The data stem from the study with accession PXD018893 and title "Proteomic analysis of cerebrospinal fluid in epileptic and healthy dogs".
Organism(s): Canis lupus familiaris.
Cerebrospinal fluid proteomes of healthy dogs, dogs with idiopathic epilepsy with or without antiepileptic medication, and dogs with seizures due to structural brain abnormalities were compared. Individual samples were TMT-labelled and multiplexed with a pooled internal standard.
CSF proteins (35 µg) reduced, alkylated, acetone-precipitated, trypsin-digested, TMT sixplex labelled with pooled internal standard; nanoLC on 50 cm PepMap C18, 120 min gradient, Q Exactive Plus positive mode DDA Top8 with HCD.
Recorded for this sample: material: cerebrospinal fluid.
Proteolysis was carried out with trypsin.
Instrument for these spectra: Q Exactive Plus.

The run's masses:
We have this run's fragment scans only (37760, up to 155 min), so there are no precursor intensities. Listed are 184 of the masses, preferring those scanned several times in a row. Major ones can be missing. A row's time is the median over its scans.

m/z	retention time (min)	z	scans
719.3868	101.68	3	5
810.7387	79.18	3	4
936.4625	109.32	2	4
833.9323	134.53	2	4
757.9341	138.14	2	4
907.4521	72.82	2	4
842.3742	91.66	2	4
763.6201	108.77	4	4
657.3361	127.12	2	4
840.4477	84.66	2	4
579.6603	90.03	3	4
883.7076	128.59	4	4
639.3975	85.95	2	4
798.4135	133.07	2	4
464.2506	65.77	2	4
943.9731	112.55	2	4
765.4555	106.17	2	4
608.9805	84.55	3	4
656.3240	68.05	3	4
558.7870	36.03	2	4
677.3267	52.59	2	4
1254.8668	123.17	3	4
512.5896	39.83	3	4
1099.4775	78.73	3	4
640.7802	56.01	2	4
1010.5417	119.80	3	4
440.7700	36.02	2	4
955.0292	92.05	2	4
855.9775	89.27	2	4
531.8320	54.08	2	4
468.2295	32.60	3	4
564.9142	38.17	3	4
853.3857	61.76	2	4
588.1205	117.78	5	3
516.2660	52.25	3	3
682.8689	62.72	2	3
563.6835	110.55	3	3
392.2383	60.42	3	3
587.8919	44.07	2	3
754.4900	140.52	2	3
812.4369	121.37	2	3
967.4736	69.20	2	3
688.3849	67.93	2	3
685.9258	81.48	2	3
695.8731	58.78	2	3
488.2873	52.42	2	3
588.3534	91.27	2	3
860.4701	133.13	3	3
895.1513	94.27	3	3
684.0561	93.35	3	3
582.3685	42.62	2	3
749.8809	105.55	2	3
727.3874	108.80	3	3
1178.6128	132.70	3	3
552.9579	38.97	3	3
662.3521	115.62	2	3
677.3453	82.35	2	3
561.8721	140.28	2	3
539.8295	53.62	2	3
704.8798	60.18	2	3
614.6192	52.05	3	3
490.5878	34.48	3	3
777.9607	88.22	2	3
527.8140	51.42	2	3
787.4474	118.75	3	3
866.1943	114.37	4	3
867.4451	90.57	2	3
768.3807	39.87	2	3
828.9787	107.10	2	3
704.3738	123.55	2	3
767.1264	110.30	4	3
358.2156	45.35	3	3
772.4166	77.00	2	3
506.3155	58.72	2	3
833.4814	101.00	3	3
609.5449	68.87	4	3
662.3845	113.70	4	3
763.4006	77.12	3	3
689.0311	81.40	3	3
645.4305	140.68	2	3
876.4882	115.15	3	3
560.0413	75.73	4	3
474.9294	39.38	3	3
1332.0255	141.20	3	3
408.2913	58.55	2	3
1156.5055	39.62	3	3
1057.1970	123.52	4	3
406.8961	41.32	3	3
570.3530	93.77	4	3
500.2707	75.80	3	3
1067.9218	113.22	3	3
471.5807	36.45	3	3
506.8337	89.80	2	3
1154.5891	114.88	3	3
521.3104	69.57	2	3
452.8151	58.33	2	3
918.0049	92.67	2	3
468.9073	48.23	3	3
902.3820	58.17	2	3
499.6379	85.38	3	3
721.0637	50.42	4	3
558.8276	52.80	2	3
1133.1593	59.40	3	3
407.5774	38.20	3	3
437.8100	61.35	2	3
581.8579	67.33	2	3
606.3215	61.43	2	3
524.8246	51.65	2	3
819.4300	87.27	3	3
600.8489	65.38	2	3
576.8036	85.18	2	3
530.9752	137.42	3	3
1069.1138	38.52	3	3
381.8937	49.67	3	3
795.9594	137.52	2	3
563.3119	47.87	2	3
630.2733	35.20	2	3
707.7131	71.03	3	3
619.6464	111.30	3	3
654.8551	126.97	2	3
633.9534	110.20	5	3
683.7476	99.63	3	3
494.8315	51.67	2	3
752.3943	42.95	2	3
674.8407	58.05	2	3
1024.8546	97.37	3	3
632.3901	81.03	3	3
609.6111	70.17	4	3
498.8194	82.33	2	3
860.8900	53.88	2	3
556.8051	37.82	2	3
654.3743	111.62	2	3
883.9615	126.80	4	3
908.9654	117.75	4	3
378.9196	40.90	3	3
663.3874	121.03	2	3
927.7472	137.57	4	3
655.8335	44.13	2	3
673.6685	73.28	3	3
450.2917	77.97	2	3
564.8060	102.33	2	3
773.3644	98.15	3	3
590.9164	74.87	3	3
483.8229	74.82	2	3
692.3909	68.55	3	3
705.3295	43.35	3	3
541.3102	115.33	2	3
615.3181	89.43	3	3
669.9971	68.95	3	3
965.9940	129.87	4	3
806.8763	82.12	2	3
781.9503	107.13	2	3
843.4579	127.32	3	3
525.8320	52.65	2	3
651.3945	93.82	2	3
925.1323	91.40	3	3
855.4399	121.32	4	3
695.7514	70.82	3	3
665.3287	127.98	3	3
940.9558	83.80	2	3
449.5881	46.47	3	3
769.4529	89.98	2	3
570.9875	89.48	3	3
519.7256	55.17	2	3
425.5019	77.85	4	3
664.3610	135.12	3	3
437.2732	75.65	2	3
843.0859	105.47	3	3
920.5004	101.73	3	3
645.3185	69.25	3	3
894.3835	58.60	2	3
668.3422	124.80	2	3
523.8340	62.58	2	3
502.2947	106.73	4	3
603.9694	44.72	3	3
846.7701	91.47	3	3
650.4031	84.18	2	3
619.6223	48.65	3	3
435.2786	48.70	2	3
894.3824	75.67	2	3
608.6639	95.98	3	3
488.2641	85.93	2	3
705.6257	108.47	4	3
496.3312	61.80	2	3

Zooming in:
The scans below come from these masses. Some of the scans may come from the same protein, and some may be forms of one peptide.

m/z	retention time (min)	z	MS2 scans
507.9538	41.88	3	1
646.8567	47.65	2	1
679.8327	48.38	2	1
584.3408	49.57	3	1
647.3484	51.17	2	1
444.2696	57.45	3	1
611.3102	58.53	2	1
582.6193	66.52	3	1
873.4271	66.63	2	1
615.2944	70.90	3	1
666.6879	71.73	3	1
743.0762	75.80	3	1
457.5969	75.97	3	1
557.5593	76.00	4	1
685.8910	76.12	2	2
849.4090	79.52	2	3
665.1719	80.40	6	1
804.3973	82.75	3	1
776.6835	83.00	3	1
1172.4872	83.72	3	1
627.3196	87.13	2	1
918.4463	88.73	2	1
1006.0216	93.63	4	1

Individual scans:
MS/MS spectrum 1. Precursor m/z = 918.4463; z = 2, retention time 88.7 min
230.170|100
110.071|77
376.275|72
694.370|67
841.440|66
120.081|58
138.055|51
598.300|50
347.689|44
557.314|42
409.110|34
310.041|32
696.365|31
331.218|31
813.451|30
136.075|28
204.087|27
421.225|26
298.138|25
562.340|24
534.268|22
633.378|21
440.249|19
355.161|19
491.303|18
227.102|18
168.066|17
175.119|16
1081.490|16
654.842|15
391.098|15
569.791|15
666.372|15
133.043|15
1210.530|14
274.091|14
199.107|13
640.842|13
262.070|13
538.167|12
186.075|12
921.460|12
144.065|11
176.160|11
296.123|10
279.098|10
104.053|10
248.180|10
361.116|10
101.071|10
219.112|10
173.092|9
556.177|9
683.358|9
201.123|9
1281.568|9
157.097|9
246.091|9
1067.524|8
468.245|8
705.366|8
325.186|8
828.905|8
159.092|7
Assigned peaks: 104.053: imm(M), 110.071: imm(H), 120.081: imm(F), 136.075: imm(Y), 230.170: cleaved tag, 279.098: y(2)-NH3, 296.123: y(2), 298.138: int(PEA), 331.218: b(1), 355.161: int(PEAG), 468.245: int(PEAGL), 534.268: b(7)++, 557.314: b(3), 569.791: b(8)++, 598.300: b(9)++, 654.842: b(10)++, 666.372: a(4), 694.370: b(4), 696.365: b(11)-H2O++, 705.366: b(11)++, 841.440: b(5)
Assignment: (+229.16)-TPEHFPEAGLTMNY
Assignment confidence: confident, 99%
Next best: none in contention

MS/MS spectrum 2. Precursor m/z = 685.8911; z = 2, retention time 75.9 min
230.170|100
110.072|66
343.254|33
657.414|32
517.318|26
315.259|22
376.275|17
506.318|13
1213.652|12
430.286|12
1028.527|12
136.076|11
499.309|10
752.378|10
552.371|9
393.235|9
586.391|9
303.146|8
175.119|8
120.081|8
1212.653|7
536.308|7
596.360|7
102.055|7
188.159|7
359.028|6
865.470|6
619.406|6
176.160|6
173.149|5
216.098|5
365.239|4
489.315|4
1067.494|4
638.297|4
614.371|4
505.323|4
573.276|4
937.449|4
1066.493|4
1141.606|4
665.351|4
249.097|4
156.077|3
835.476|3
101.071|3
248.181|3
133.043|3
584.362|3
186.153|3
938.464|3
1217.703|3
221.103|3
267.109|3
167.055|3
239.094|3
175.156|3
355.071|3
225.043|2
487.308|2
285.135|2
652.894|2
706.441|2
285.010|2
Assigned peaks: 102.055: imm(E), 133.043: imm(C(cam)), 136.076: imm(Y), 230.170: cleaved tag, 315.259: a(1), 343.254: b(1), 376.275: y(1), 506.318: b(2), 536.308: y(2), 619.406: b(3), 665.351: y(3), 706.441: b(4), 752.378: y(4), 835.476: b(5), 865.470: y(5), 1028.527: y(6)
Assignment: (+229.16)-IYLSEC(+57.02)K(+229.16)
Assignment confidence: confident, 99%
Next best: none in contention

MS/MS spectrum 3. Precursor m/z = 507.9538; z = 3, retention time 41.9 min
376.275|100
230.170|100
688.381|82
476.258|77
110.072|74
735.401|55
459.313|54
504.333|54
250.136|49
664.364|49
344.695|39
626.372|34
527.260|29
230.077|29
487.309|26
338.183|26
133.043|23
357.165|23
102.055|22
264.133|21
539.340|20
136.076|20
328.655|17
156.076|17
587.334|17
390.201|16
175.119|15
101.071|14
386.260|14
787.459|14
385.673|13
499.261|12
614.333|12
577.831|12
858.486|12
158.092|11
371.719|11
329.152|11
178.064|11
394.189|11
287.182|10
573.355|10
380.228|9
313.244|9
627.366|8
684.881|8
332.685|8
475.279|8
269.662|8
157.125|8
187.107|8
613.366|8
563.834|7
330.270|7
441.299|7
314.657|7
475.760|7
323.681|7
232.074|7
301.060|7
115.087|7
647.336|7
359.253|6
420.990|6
Assigned peaks: 101.071: imm(Q), 133.043: imm(C(cam)), 230.170: cleaved tag, 287.182: b(3)++, 332.685: y(3)++, 344.695: b(4)++, 376.275: y(1), 441.299: b(2)-H2O, 459.313: b(2), 487.309: y(2)-NH3, 504.333: y(2), 573.355: b(3), 587.334: int(K(+229.16)ND), 647.336: y(3)-NH3, 664.364: y(3), 688.381: b(4), 735.401: y(4), 858.486: b(6)
Assignment: TK(+229.16)NDVAC(+57.02)QK(+229.16)
Assignment confidence: confident, 99%
Next best: none in contention

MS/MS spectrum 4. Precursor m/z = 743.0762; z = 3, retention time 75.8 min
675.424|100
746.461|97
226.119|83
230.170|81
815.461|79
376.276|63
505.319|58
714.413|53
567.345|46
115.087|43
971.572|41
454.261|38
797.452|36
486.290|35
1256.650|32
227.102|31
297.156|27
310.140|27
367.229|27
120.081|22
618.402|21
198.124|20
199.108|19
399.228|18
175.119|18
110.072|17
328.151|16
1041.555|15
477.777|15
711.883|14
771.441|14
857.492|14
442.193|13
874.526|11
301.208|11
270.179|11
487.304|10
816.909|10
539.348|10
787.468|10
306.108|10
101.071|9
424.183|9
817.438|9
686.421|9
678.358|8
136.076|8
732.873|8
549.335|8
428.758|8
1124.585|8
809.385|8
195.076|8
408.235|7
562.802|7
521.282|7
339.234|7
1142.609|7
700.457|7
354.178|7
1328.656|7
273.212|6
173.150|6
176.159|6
Assigned peaks: 101.071: imm(Q), 110.072: imm(H), 120.081: imm(F), 198.124: int(PQ-CO), 199.108: int(TP), 226.119: int(PQ), 227.102: int(PE), 230.170: cleaved tag, 297.156: int(PQA), 310.140: int(TPE-H2O), 328.151: int(TPE), 339.234: a(1), 354.178: int(PQAG), 367.229: b(1), 376.276: y(1), 399.228: b(5)-H2O++, 408.235: b(5)++, 428.758: y(6)-H2O++, 442.193: int(PETN), 454.261: b(2), 477.777: y(7)-NH3++, 486.290: y(7)++, 487.304: y(2)-H2O, 505.319: y(2), 521.282: b(7)++, 539.348: a(3), 549.335: b(3)-H2O, 562.802: b(8)-H2O++, 567.345: b(3), 618.402: y(3), 675.424: y(4), 686.421: a(4), 714.413: b(4), 732.873: b(11)-NH3++, 746.461: y(5), 787.468: a(5), 797.452: b(5)-H2O, 815.461: b(5), 857.492: y(6)-NH3, 874.526: y(6), 971.572: y(7), 1041.555: b(7), 1124.585: b(8)-H2O, 1142.609: b(8), 1256.650: b(9)
Assignment: (+229.16)-HSIFTPETNPQAGLEK(+229.16)
Assignment confidence: confident, 99%
Next best: none in contention

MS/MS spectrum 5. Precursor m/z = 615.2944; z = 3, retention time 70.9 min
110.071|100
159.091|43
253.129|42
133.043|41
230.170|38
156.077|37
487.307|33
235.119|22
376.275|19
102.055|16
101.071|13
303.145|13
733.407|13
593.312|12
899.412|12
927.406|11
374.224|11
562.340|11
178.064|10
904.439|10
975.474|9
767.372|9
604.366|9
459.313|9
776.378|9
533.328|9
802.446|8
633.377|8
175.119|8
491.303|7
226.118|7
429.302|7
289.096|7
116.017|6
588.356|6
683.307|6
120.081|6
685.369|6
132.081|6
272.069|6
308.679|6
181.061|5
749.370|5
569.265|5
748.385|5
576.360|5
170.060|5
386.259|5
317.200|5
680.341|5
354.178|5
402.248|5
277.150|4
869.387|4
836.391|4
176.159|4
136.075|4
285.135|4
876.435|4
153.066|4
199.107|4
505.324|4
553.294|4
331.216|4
Assigned peaks: 101.071: imm(Q), 102.055: imm(E), 110.071: imm(H), 133.043: imm(C(cam)), 156.077: y(1), 159.091: imm(W), 199.107: int(TP), 230.170: cleaved tag, 235.119: y(2)-H2O, 253.129: y(2), 285.135: y(5)++, 289.096: int(C(+57.02)Q), 317.200: b(1), 354.178: y(3), 374.224: b(2), 459.313: a(3), 487.307: b(3), 569.265: y(5), 683.307: y(6), 748.385: a(5), 776.378: b(5), 869.387: y(7), 904.439: b(6), 975.474: b(7)
Assignment: (+229.16)-SGLEC(+57.02)QAWNSQTPH
Assignment confidence: confident, 99%
Next best: none in contention

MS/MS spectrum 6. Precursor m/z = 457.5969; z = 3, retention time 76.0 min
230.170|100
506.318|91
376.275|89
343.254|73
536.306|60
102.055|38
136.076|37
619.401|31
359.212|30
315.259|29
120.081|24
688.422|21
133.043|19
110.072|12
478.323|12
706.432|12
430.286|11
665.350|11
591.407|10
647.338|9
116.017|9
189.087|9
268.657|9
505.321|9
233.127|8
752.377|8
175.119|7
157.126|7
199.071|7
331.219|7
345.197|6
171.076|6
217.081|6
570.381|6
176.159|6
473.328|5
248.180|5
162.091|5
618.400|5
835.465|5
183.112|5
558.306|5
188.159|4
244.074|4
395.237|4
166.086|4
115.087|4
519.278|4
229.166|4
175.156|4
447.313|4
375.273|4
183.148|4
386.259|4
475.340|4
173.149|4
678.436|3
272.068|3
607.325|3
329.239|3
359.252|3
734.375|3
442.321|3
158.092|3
The same neutral mass as scan 2, at another charge and at about the same time. Shared peaks include scan 2's b(1), b(2), b(3), b(4), y(1), y(2), y(3) and y(4).
Assigned peaks: 102.055: imm(E), 133.043: imm(C(cam)), 136.076: imm(Y), 189.087: int(SE-CO), 199.071: int(SE-H2O), 217.081: int(SE), 230.170: cleaved tag, 268.657: y(2)++, 315.259: a(1), 343.254: b(1), 359.252: y(1)-NH3, 376.275: y(1), 478.323: a(2), 506.318: b(2), 519.278: y(2)-NH3, 536.306: y(2), 591.407: a(3), 619.401: b(3), 647.338: y(3)-H2O, 665.350: y(3), 678.436: a(4), 688.422: b(4)-H2O, 706.432: b(4), 734.375: y(4)-H2O, 752.377: y(4)
Assignment: (+229.16)-IYLSEC(+57.02)K(+229.16)
Assignment confidence: confident, 99%
Next best: none in contention

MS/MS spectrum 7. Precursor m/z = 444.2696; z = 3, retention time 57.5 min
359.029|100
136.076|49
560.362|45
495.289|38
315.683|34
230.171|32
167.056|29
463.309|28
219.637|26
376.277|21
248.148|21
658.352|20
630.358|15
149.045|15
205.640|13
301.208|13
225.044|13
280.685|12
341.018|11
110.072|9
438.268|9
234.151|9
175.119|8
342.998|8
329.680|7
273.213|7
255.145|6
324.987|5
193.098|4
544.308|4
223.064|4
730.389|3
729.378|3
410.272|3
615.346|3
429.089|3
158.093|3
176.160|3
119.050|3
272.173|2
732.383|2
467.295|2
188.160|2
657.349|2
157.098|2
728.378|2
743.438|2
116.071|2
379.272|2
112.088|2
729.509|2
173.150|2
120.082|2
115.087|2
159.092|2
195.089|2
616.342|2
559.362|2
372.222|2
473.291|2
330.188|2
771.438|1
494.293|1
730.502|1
Assigned peaks: 110.072: imm(H), 136.076: imm(Y), 195.089: int(HG), 219.637: b(2)++, 230.171: cleaved tag, 248.148: b(3)++, 272.173: y(3)-NH3++, 273.213: a(1), 280.685: y(3)++, 301.208: b(1), 329.680: b(4)++, 376.277: y(1), 410.272: a(2), 438.268: b(2), 463.309: y(2), 467.295: a(3), 495.289: b(3), 560.362: y(3), 630.358: a(4), 658.352: b(4), 743.438: a(5), 771.438: b(5)
Assignment: (+229.16)-AHGYIPSK(+229.16)
Assignment confidence: confident, 99%
Next best: none in contention

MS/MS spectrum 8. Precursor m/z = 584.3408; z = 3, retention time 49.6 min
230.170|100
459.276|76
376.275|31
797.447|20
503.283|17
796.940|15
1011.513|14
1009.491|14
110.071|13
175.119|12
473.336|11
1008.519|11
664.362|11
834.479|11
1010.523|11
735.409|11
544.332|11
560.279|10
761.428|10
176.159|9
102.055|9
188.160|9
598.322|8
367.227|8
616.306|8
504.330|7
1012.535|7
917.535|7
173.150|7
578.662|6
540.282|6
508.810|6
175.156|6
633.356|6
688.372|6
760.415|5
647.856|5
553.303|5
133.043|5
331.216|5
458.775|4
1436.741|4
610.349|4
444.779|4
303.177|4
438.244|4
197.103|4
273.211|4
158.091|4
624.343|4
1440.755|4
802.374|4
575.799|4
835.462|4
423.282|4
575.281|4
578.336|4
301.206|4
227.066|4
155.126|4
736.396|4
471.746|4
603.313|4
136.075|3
Relative to scan 3, the neutral mass is about 229.16 Da heavier. The peaks in common include scan 3's y(1), y(2), y(3) and y(4). Moved by the same mass, divided by the ion's charge: scan 3's b(4) to 917.535, b(4)++ to 459.276.
Assigned peaks: 133.043: imm(C(cam)), 230.170: cleaved tag, 331.216: b(1), 376.275: y(1), 459.276: b(4)++, 504.330: y(2), 508.810: b(5)++, 544.332: b(6)++, 578.336: p-H2O+++, 578.662: p-NH3+++, 624.343: b(7)++, 664.362: y(3), 688.372: b(8)++, 735.409: y(4), 834.479: y(5), 917.535: b(4)
Assignment: (+229.16)-TK(+229.16)NDVAC(+57.02)QK(+229.16)
Assignment confidence: confident, 99%
Next best: none in contention

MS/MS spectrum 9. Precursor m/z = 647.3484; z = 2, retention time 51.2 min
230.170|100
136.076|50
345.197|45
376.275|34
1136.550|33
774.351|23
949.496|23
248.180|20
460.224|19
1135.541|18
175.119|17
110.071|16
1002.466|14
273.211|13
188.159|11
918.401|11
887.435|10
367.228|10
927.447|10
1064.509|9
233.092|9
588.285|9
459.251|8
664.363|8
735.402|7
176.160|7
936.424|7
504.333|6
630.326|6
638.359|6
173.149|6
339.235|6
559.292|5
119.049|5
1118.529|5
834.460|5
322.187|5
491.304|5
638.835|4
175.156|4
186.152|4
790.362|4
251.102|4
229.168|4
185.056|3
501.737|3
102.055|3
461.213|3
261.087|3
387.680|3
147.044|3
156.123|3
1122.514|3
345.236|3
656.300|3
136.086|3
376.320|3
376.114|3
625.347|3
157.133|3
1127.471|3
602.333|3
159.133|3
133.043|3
Against scan 3, the neutral mass is about 228.16 Da lighter. The peaks in common include that scan's y(1), y(2), y(3) and y(4). Shifted by that mass: that scan's b(3) to 345.197 (b(1) here), b(4) to 460.224 (b(2) here), b(6) to 630.326 (b(4) here).
Assigned peaks: 133.043: imm(C(cam)), 230.170: cleaved tag, 345.197: b(1), 376.275: y(1), 460.224: b(2), 504.333: y(2), 559.292: b(3), 602.333: a(4), 630.326: b(4), 638.835: p-NH3++, 664.363: y(3), 735.402: y(4), 790.362: b(5), 949.496: y(6)
Assignment: (+229.16)-N(+0.98)DVAC(+57.02)QK(+229.16)
Assignment confidence: confident, 99%
Next best: none in contention

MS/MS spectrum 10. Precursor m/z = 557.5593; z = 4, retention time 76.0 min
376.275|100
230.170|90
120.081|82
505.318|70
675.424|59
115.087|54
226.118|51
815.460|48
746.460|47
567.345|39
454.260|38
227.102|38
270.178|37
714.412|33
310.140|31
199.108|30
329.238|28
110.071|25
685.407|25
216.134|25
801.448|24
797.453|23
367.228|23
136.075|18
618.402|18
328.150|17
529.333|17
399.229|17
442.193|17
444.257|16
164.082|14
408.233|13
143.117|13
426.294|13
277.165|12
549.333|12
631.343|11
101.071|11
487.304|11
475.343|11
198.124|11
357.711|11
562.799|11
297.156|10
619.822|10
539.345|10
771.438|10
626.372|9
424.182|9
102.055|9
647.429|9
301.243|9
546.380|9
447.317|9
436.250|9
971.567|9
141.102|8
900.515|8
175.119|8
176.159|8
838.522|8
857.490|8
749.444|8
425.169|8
The same neutral mass as scan 4, in a different charge state and at about the same time. The peaks in common include scan 4's b(5), b(5)++, y(1), y(2), y(3), y(4), y(5) and y(7).
Assigned peaks: 101.071: imm(Q), 102.055: imm(E), 110.071: imm(H), 120.081: imm(F), 198.124: int(PQ-CO), 199.108: int(TP), 226.118: int(PQ), 227.102: int(PE), 230.170: cleaved tag, 297.156: int(PQA), 310.140: int(TPE-H2O), 328.150: int(TPE), 357.711: b(4)++, 367.228: b(1), 376.275: y(1), 399.229: b(5)-H2O++, 408.233: b(5)++, 436.250: b(2)-H2O, 442.193: int(PETN), 454.260: b(2), 487.304: y(2)-H2O, 505.318: y(2), 539.345: a(3), 549.333: b(3)-H2O, 562.799: b(8)-H2O++, 567.345: b(3), 618.402: y(3), 619.822: b(9)-H2O++, 675.424: y(4), 714.412: b(4), 746.460: y(5), 797.453: b(5)-H2O, 815.460: b(5), 857.490: y(6)-NH3, 971.567: y(7)
Assignment: (+229.16)-HSIFTPETNPQAGLEK(+229.16)
Assignment confidence: confident, 99%
Next best: none in contention

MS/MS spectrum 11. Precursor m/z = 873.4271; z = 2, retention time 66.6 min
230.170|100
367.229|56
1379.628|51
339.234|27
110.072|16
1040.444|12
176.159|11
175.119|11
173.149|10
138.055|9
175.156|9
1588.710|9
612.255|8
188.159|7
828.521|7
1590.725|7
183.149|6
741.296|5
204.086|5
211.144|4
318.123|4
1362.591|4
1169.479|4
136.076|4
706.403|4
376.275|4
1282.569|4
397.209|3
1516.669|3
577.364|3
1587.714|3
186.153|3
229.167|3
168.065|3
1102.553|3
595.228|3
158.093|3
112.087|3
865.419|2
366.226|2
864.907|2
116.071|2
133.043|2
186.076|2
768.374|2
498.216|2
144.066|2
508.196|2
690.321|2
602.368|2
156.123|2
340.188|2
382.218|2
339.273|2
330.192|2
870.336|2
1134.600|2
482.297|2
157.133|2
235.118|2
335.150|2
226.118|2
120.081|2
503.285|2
Assigned peaks: 110.072: imm(H), 112.087: imm(R-NH3), 133.043: imm(C(cam)), 136.076: imm(Y), 158.093: y(1)-NH3, 175.119: y(1), 183.149: int(PL-CO), 211.144: int(PL), 230.170: cleaved tag, 318.123: y(2)-NH3, 335.150: y(2), 339.234: a(1), 340.188: int(PLE), 367.229: b(1), 397.209: int(PLEG), 498.216: y(3), 503.285: b(7)++, 577.364: b(3), 595.228: y(4)-NH3, 612.255: y(4), 690.321: y(11)++, 706.403: b(4), 741.296: y(5), 864.907: p-NH3++, 870.336: y(6), 1040.444: y(8), 1134.600: b(8), 1169.479: y(9), 1282.569: y(10), 1362.591: y(11)-NH3, 1379.628: y(11)
Assignment: (+229.16)-HPLEGLEENYC(+57.02)R
Assignment confidence: confident, 99%
Next best: none in contention

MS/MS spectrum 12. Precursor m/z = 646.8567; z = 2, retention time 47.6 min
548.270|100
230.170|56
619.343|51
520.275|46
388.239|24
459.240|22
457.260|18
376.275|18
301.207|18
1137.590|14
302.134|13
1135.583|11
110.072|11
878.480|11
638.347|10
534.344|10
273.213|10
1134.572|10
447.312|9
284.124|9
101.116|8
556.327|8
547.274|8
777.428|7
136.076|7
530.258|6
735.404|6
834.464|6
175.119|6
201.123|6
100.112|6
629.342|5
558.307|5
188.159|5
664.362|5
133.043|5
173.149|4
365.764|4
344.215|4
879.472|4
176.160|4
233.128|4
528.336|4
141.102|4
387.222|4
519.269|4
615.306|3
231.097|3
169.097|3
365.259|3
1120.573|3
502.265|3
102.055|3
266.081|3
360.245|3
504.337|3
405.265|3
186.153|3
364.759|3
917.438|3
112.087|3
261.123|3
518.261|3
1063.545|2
Relative to scan 9, the neutral mass is about 0.98 Da lighter. Recurring here: that scan's y(1), y(2), y(3) and y(4). Shifted by that mass: that scan's b(1) to 344.215, b(2) to 459.240, b(3) to 558.307, b(4) to 629.342.
Assigned peaks: 133.043: imm(C(cam)), 230.170: cleaved tag, 344.215: b(1), 376.275: y(1), 459.240: b(2), 504.337: y(2), 558.307: b(3), 629.342: b(4), 638.347: p-NH3++, 664.362: y(3), 735.404: y(4), 834.464: y(5), 917.438: b(6)
Assignment: (+229.16)-NDVAC(+57.02)QK(+229.16)
Assignment confidence: fairly confident, 90%
Next best: none in contention

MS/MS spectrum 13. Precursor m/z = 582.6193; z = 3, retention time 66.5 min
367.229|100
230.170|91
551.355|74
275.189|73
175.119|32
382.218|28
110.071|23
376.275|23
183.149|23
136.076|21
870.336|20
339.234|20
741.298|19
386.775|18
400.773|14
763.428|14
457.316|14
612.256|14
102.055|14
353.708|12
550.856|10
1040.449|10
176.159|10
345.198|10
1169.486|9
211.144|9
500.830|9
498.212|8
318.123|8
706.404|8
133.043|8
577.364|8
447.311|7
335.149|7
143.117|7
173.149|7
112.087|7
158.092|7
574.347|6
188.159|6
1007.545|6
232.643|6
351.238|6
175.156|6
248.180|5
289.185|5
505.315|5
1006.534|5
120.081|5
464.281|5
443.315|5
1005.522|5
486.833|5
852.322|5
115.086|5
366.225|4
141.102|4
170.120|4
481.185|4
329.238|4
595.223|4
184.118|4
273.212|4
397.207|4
The same neutral mass as scan 11, in a different charge state and at about the same time. Recurring here: that scan's y(1), y(2), y(3), y(4), y(5), y(6), y(8) and y(9).
Assigned peaks: 102.055: imm(E), 110.071: imm(H), 112.087: imm(R-NH3), 133.043: imm(C(cam)), 136.076: imm(Y), 158.092: y(1)-NH3, 175.119: y(1), 183.149: int(PL-CO), 184.118: b(1)++, 211.144: int(PL), 230.170: cleaved tag, 232.643: b(2)++, 289.185: b(3)++, 318.123: y(2)-NH3, 335.149: y(2), 339.234: a(1), 353.708: b(4)++, 367.229: b(1), 382.218: b(5)++, 397.207: int(PLEG), 464.281: b(2), 481.185: y(3)-NH3, 498.212: y(3), 577.364: b(3), 595.223: y(4)-NH3, 612.256: y(4), 706.404: b(4), 741.298: y(5), 763.428: b(5), 852.322: y(6)-H2O, 870.336: y(6), 1040.449: y(8), 1169.486: y(9)
Assignment: (+229.16)-HPLEGLEENYC(+57.02)R
Assignment confidence: confident, 99%
Next best: none in contention

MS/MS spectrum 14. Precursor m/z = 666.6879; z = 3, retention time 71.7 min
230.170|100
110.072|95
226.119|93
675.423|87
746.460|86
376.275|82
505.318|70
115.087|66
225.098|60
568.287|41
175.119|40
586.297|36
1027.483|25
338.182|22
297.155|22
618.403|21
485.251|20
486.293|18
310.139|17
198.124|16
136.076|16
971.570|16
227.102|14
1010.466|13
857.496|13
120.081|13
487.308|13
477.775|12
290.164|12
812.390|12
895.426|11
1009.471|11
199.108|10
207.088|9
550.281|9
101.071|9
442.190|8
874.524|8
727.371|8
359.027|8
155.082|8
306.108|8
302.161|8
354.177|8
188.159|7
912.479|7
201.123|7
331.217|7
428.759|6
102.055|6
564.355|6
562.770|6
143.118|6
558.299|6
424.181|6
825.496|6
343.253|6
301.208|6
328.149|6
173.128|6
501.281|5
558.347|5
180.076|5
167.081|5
Compared with scan 4, this peptide measures about 229.16 Da lighter. The peaks in common include scan 4's y(1), y(2), y(3), y(4), y(5), y(6), y(7) and y(7)++. Moved by the same mass: that scan's b(2) to 225.098, b(3) to 338.182, b(4) to 485.251, b(5) to 586.297, b(7) to 812.390.
Assigned peaks: 101.071: imm(Q), 102.055: imm(E), 110.072: imm(H), 120.081: imm(F), 173.128: int(SI-CO), 198.124: int(PQ-CO), 199.108: int(TP), 201.123: int(SI), 207.088: b(2)-H2O, 225.098: b(2), 226.119: int(PQ), 227.102: int(PE), 230.170: cleaved tag, 297.155: int(PQA), 310.139: int(TPE-H2O), 328.149: int(TPE), 338.182: b(3), 354.177: int(PQAG), 376.275: y(1), 428.759: y(6)-H2O++, 442.190: int(PETN), 477.775: y(7)-NH3++, 485.251: b(4), 486.293: y(7)++, 487.308: y(2)-H2O, 505.318: y(2), 558.299: a(5), 562.770: b(10)++, 568.287: b(5)-H2O, 586.297: b(5), 618.403: y(3), 675.423: y(4), 746.460: y(5), 812.390: b(7), 857.496: y(6)-NH3, 874.524: y(6), 895.426: b(8)-H2O, 971.570: y(7), 1009.471: b(9)-H2O, 1010.466: b(9)-NH3, 1027.483: b(9)
Assignment: HSIFTPETNPQAGLEK(+229.16)
Assignment confidence: confident, 99%
Next best: none in contention

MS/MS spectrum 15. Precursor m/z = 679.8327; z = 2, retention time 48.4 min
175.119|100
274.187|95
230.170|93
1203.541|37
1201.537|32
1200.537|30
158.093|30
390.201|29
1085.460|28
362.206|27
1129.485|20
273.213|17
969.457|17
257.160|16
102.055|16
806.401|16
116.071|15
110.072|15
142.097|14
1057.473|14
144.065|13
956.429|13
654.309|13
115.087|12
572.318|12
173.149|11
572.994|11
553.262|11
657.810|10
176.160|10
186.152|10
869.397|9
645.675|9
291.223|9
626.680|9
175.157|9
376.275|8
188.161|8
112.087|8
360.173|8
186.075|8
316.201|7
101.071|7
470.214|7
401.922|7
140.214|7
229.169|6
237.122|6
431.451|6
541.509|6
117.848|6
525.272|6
Assigned peaks: 102.055: imm(E), 112.087: imm(R-NH3), 158.093: y(1)-NH3, 175.119: y(1), 230.170: cleaved tag, 237.122: y(4)-NH3++, 257.160: y(2)-NH3, 274.187: y(2), 362.206: a(1), 390.201: b(1), 525.272: a(2), 553.262: b(2), 654.309: b(3), 806.401: y(7), 869.397: b(5), 956.429: b(6), 969.457: y(8), 1057.473: a(7), 1085.460: b(7)
Assignment: (+229.16)-C(+57.02)YTTNSEVR
Assignment confidence: confident, 99%
Next best: none in contention

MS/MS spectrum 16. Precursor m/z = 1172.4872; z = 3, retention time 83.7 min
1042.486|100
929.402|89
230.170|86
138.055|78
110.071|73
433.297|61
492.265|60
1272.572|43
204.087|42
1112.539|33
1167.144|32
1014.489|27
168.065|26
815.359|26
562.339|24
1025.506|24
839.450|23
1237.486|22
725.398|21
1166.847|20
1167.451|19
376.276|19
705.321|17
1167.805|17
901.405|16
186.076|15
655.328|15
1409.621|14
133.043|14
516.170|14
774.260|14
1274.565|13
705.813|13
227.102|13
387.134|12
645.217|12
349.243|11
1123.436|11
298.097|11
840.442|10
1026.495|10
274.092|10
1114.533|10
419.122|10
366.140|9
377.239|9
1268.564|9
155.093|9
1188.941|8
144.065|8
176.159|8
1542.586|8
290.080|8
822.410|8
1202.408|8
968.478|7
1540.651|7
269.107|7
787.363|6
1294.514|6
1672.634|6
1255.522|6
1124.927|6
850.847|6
Assigned peaks: 110.071: imm(H), 133.043: imm(C(cam)), 227.102: int(PE), 230.170: cleaved tag, 269.107: int(MH), 290.080: int(EC(+57.02)), 298.097: int(HC(+57.02)), 349.243: a(1), 376.276: y(1), 377.239: b(1), 387.134: int(PEC(+57.02)), 419.122: int(EC(+57.02)E), 433.297: y(2), 492.265: b(2), 516.170: int(MHC(+57.02)S), 562.339: y(3), 645.217: int(PEC(+57.02)EE), 655.328: b(3), 705.321: y(10)++, 725.398: y(4), 774.260: int(PEC(+57.02)EEE), 787.363: a(4), 815.359: b(4), 822.410: y(5)-NH3, 839.450: y(5), 850.847: y(12)++, 901.405: a(5), 929.402: b(5), 968.478: y(6), 1014.489: a(6), 1025.506: y(7), 1042.486: b(6), 1112.539: y(8), 1188.941: y(17)++, 1237.486: y(18)++, 1268.564: b(8), 1272.572: y(9), 1409.621: y(10), 1540.651: y(11)
Assignment: (+229.16)-FDYC(+57.02)NIPEC(+57.02)EEEC(+57.02)MHC(+57.02)SGENYEGK(+229.16)
Assignment confidence: confident, 99%
Next best: none in contention

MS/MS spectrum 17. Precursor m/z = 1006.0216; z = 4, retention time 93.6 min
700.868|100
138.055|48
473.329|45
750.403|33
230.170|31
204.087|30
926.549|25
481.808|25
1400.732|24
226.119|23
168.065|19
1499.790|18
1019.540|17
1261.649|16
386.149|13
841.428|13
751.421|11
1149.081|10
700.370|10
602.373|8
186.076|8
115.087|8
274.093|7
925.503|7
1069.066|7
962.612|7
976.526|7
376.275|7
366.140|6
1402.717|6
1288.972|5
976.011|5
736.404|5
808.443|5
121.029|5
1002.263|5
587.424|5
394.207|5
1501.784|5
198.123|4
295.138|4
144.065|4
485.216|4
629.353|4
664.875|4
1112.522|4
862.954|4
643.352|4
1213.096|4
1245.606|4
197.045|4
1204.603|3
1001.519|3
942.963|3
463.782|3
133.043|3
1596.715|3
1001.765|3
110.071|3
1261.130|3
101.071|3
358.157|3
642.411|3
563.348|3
Assigned peaks: 101.071: imm(Q), 133.043: imm(C(cam)), 198.123: int(PQ-CO), 226.119: int(PQ), 230.170: cleaved tag, 376.275: y(1), 386.149: int(PQC(+57.02)), 463.782: y(6)++, 473.329: y(2), 481.808: b(4)++, 485.216: int(VPQC(+57.02)), 563.348: b(5)++, 587.424: b(1), 602.373: y(3), 642.411: y(7)++, 643.352: b(6)++, 700.868: b(7)++, 750.403: b(8)++, 808.443: y(10)++, 841.428: y(18)+++, 862.954: b(10)++, 925.503: y(12)++, 926.549: y(6), 942.963: b(11)++, 962.612: b(4), 976.011: y(13)++, 1001.519: p-H2O++++, 1001.765: p-NH3++++, 1019.540: y(14)++, 1069.066: y(15)++, 1149.081: y(16)++, 1204.603: y(17)-NH3++, 1213.096: y(17)++, 1261.130: b(17)++, 1261.649: y(18)++, 1400.732: b(7), 1499.790: b(8)
Assignment: (+229.16)-K(+229.16)LFDYC(+57.02)DVPQC(+57.02)VSTSFDC(+57.02)GK(+229.16)PQVEPK(+229.16)
Assignment confidence: confident, 99%
Next best: none in contention

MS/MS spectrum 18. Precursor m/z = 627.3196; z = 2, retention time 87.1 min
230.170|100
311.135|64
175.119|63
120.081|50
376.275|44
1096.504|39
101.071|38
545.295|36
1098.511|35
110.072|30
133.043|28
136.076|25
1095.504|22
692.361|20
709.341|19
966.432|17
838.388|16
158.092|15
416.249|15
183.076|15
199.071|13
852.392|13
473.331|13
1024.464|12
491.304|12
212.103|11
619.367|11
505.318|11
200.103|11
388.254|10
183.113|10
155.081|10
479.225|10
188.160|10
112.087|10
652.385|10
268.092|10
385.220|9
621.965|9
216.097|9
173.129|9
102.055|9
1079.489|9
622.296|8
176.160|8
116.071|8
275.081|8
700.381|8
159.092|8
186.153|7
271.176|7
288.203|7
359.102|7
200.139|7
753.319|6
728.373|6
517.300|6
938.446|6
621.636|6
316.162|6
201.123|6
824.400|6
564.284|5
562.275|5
Assigned peaks: 102.055: imm(E), 112.087: imm(R-NH3), 120.081: imm(F), 133.043: imm(C(cam)), 158.092: y(1)-NH3, 159.092: imm(W), 175.119: y(1), 230.170: cleaved tag, 271.176: y(2)-NH3, 288.203: y(2), 385.220: y(3)-NH3, 388.254: a(1), 416.249: b(1), 517.300: a(2), 545.295: b(2), 562.275: y(4), 692.361: b(3), 709.341: y(5), 824.400: a(4), 838.388: y(6), 852.392: b(4), 966.432: b(5)
Assignment: (+229.16)-WEFC(+57.02)NLR
Assignment confidence: confident, 99%
Next best: none in contention

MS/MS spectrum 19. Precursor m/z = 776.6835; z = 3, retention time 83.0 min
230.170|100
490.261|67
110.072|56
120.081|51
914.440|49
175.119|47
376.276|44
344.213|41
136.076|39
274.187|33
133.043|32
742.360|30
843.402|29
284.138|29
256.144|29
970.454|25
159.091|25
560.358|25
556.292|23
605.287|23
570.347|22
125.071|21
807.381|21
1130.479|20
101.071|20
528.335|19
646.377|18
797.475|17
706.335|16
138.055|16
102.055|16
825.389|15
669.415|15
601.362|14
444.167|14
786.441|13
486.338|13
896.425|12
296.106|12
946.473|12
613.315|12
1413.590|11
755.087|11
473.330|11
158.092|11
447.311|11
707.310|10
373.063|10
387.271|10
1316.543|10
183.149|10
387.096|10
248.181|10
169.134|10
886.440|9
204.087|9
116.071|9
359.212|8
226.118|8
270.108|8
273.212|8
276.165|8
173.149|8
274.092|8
Assigned peaks: 102.055: imm(E), 133.043: imm(C(cam)), 136.076: imm(Y), 158.092: y(1)-NH3, 159.091: imm(W), 175.119: y(1), 230.170: cleaved tag, 256.144: int(PW-CO), 270.108: int(PDG), 274.187: y(2), 284.138: int(PW), 344.213: b(1), 444.167: int(PWC(+57.02)), 490.261: y(4), 556.292: b(3), 605.287: y(5), 613.315: b(4), 706.335: y(6), 707.310: y(11)++, 742.360: b(5), 807.381: y(7), 825.389: b(6)-H2O, 843.402: b(6), 886.440: a(7), 896.425: b(7)-H2O, 914.440: b(7), 970.454: y(8), 1130.479: y(9), 1316.543: y(10), 1413.590: y(11)
Assignment: (+229.16)-NPDGETAPWC(+57.02)YTTN(+0.98)SEVR with an M+1 precursor
Assignment confidence: fairly confident, 90%
Next best: none in contention

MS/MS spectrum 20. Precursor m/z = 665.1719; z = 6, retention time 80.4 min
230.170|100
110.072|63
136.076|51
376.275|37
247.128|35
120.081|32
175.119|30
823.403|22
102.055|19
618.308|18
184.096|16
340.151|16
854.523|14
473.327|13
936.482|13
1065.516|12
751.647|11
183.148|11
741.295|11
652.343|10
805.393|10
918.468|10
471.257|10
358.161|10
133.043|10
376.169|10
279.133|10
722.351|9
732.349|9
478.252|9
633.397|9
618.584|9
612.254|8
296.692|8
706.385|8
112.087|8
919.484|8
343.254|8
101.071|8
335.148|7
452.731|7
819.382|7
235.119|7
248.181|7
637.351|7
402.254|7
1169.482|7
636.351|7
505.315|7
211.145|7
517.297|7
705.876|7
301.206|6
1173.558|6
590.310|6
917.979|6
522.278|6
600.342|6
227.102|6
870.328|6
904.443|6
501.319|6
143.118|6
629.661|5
Assigned peaks: 102.055: imm(E), 110.072: imm(H), 112.087: imm(R-NH3), 133.043: imm(C(cam)), 136.076: imm(Y), 175.119: y(1), 230.170: cleaved tag, 335.148: y(2), 590.310: a(3), 612.254: y(4), 618.308: b(3), 705.876: b(8)++, 732.349: b(4), 741.295: y(5), 819.382: b(5), 870.328: y(6), 1169.482: y(9), 1173.558: y(17)-H2O++
Assignment: (+229.16)-WSDNSPHK(+229.16)PNYTPEK(+229.16)HPLEGLEENYC(+57.02)R with an M+1 precursor
Assignment confidence: fairly confident, 90%
Next best: none in contention

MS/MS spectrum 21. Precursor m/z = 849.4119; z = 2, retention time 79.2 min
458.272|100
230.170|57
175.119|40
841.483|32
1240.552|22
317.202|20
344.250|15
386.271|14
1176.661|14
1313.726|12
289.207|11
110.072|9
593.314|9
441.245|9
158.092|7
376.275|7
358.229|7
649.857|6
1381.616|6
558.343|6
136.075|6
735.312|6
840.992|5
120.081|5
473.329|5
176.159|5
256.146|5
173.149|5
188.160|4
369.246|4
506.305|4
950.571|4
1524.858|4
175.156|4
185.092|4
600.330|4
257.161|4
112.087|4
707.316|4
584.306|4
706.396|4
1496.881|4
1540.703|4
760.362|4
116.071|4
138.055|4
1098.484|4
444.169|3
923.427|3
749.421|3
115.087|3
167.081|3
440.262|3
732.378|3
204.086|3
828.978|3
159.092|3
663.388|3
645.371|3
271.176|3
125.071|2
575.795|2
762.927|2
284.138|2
Assigned peaks: 112.087: imm(R-NH3), 136.075: imm(Y), 158.092: y(1)-NH3, 159.092: imm(W), 167.081: int(PS-H2O), 175.119: y(1), 185.092: int(PS), 230.170: cleaved tag, 256.146: int(PW-CO), 257.161: y(2)-NH3, 284.138: int(PW), 289.207: a(1), 317.202: b(1), 440.262: y(4)-H2O, 441.245: y(4)-NH3, 444.169: int(PWC(+57.02)), 458.272: y(4), 600.330: b(3), 760.362: b(4), 923.427: b(5), 1098.484: y(9), 1240.552: b(8), 1381.616: y(11)
Assignment: (+229.16)-SPWC(+57.02)YTTDPSVR
Assignment confidence: confident, 99%
Next best: none in contention
Looks chimeric with: (+229.16)-RHPEYSVSLLLR, 2+, precursor 849.99. Ions: 749.421: b(4), 950.571: y(8), 1176.661: y(10), 1313.726: y(11)

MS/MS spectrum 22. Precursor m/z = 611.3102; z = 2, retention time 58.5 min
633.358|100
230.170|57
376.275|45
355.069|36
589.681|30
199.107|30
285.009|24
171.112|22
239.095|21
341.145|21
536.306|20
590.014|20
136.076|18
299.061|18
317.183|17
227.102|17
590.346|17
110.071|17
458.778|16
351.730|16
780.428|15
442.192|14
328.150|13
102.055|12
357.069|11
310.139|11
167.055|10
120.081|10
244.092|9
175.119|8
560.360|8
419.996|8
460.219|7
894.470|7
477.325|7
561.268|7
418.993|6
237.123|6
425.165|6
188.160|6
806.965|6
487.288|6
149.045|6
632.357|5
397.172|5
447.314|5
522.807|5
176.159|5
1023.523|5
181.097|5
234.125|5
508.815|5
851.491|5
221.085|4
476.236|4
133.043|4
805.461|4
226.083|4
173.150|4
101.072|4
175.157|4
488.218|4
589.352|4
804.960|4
Assigned peaks: 102.055: imm(E), 120.081: imm(F), 133.043: imm(C(cam)), 171.112: a(2), 181.097: b(2)-H2O, 199.107: b(2), 230.170: cleaved tag, 310.139: b(3)-H2O, 328.150: b(3), 341.145: int(PEN), 376.275: y(1), 425.165: b(4)-NH3, 442.192: b(4), 536.306: y(2), 633.358: y(3), 780.428: y(4), 894.470: y(5)
Assignment: TPENFPC(+57.02)K(+229.16)
Assignment confidence: confident, 99%
Next best: none in contention

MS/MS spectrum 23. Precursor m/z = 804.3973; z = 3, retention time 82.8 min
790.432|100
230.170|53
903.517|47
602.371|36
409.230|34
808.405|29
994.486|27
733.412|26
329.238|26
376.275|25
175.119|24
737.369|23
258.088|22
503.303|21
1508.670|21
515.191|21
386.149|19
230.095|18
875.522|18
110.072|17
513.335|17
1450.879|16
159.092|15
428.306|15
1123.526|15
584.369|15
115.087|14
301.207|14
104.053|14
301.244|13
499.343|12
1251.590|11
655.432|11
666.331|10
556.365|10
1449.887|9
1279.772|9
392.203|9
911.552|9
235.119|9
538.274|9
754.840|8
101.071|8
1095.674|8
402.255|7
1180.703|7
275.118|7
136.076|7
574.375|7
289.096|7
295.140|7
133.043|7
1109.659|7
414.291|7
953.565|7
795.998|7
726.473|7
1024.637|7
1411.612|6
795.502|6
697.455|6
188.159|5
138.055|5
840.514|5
Assigned peaks: 101.071: imm(Q), 104.053: imm(M), 110.072: imm(H), 133.043: imm(C(cam)), 159.092: imm(W), 175.119: y(1), 230.170: cleaved tag, 235.119: int(PH), 289.096: int(C(+57.02)Q), 301.207: b(1), 386.149: int(PC(+57.02)Q), 392.203: y(3)-NH3, 402.255: b(2), 409.230: y(3), 503.303: b(3), 515.191: int(PC(+57.02)QE), 538.274: y(4), 574.375: a(4), 602.371: b(4), 666.331: y(5), 733.412: b(5), 737.369: y(6), 754.840: y(12)++, 790.432: b(6), 808.405: y(7), 875.522: a(7), 903.517: b(7), 994.486: y(8), 1123.526: y(9), 1251.590: y(10), 1411.612: y(11), 1508.670: y(12)
Assignment: (+229.16)-ATTVMGIPC(+57.02)QEWAAQEPHR
Assignment confidence: confident, 99%
Next best: none in contention
Looks chimeric with: (+229.16)-VVAGVANALAHK(+229.16), 2+, precursor 804.50. Ions: 376.275: y(1), 428.306: b(2), 499.343: b(3), 513.335: y(2), 556.365: b(4), 584.369: y(3), 655.432: b(5), 697.455: y(4), 726.473: b(6), 840.514: b(7), 911.552: b(8), 1024.637: b(9), 1095.674: b(10), 1109.659: y(9), 1180.703: y(10), 1279.772: y(11)

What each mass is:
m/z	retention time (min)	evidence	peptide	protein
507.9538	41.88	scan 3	TK(+229.16)NDVAC(+57.02)QK(+229.16)	PLG
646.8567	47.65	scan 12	(+229.16)-NDVAC(+57.02)QK(+229.16)	PLG
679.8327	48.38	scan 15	(+229.16)-C(+57.02)YTTNSEVR	PLG
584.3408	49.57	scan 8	(+229.16)-TK(+229.16)NDVAC(+57.02)QK(+229.16)	PLG
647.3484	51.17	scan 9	(+229.16)-N(+0.98)DVAC(+57.02)QK(+229.16)	PLG
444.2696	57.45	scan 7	(+229.16)-AHGYIPSK(+229.16)	PLG
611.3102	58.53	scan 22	TPENFPC(+57.02)K(+229.16)	PLG
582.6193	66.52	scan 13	(+229.16)-HPLEGLEENYC(+57.02)R	PLG
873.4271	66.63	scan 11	(+229.16)-HPLEGLEENYC(+57.02)R	PLG
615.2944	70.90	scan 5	(+229.16)-SGLEC(+57.02)QAWNSQTPH	PLG
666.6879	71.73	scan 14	HSIFTPETNPQAGLEK(+229.16)	PLG
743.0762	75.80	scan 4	(+229.16)-HSIFTPETNPQAGLEK(+229.16)	PLG
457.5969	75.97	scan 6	(+229.16)-IYLSEC(+57.02)K(+229.16)	PLG
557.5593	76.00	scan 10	(+229.16)-HSIFTPETNPQAGLEK(+229.16)	PLG
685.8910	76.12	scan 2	(+229.16)-IYLSEC(+57.02)K(+229.16)	PLG
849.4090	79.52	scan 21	(+229.16)-SPWC(+57.02)YTTDPSVR	PLG
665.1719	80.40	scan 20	(+229.16)-WSDNSPHK(+229.16)PNYTPEK(+229.16)HPLEGLEENYC(+57.02)R with an M+1 precursor	PLG
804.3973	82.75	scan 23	(+229.16)-ATTVMGIPC(+57.02)QEWAAQEPHR	PLG
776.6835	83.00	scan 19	(+229.16)-NPDGETAPWC(+57.02)YTTN(+0.98)SEVR with an M+1 precursor	PLG
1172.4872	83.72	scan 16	(+229.16)-FDYC(+57.02)NIPEC(+57.02)EEEC(+57.02)MHC(+57.02)SGENYEGK(+229.16)	PLG
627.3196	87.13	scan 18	(+229.16)-WEFC(+57.02)NLR	PLG
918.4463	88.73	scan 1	(+229.16)-TPEHFPEAGLTMNY	PLG
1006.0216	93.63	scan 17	(+229.16)-K(+229.16)LFDYC(+57.02)DVPQC(+57.02)VSTSFDC(+57.02)GK(+229.16)PQVEPK(+229.16)	PLG

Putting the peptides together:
- Scans 1, 2, 3, 4, 5, 6, 7, 8, 9, 10, 11, 12, 13, 14, 15, 16, 17, 18, 19, 20, 21, 22 and 23: 17 peptides of Plasminogen (PLG, A0A8C0N481). These scans cover residues 98-104, 118-153, 173-196, 202-223, 310-317, 326-343, 414-427, 436-454, 496-530 and 552-577 of its 812 residues.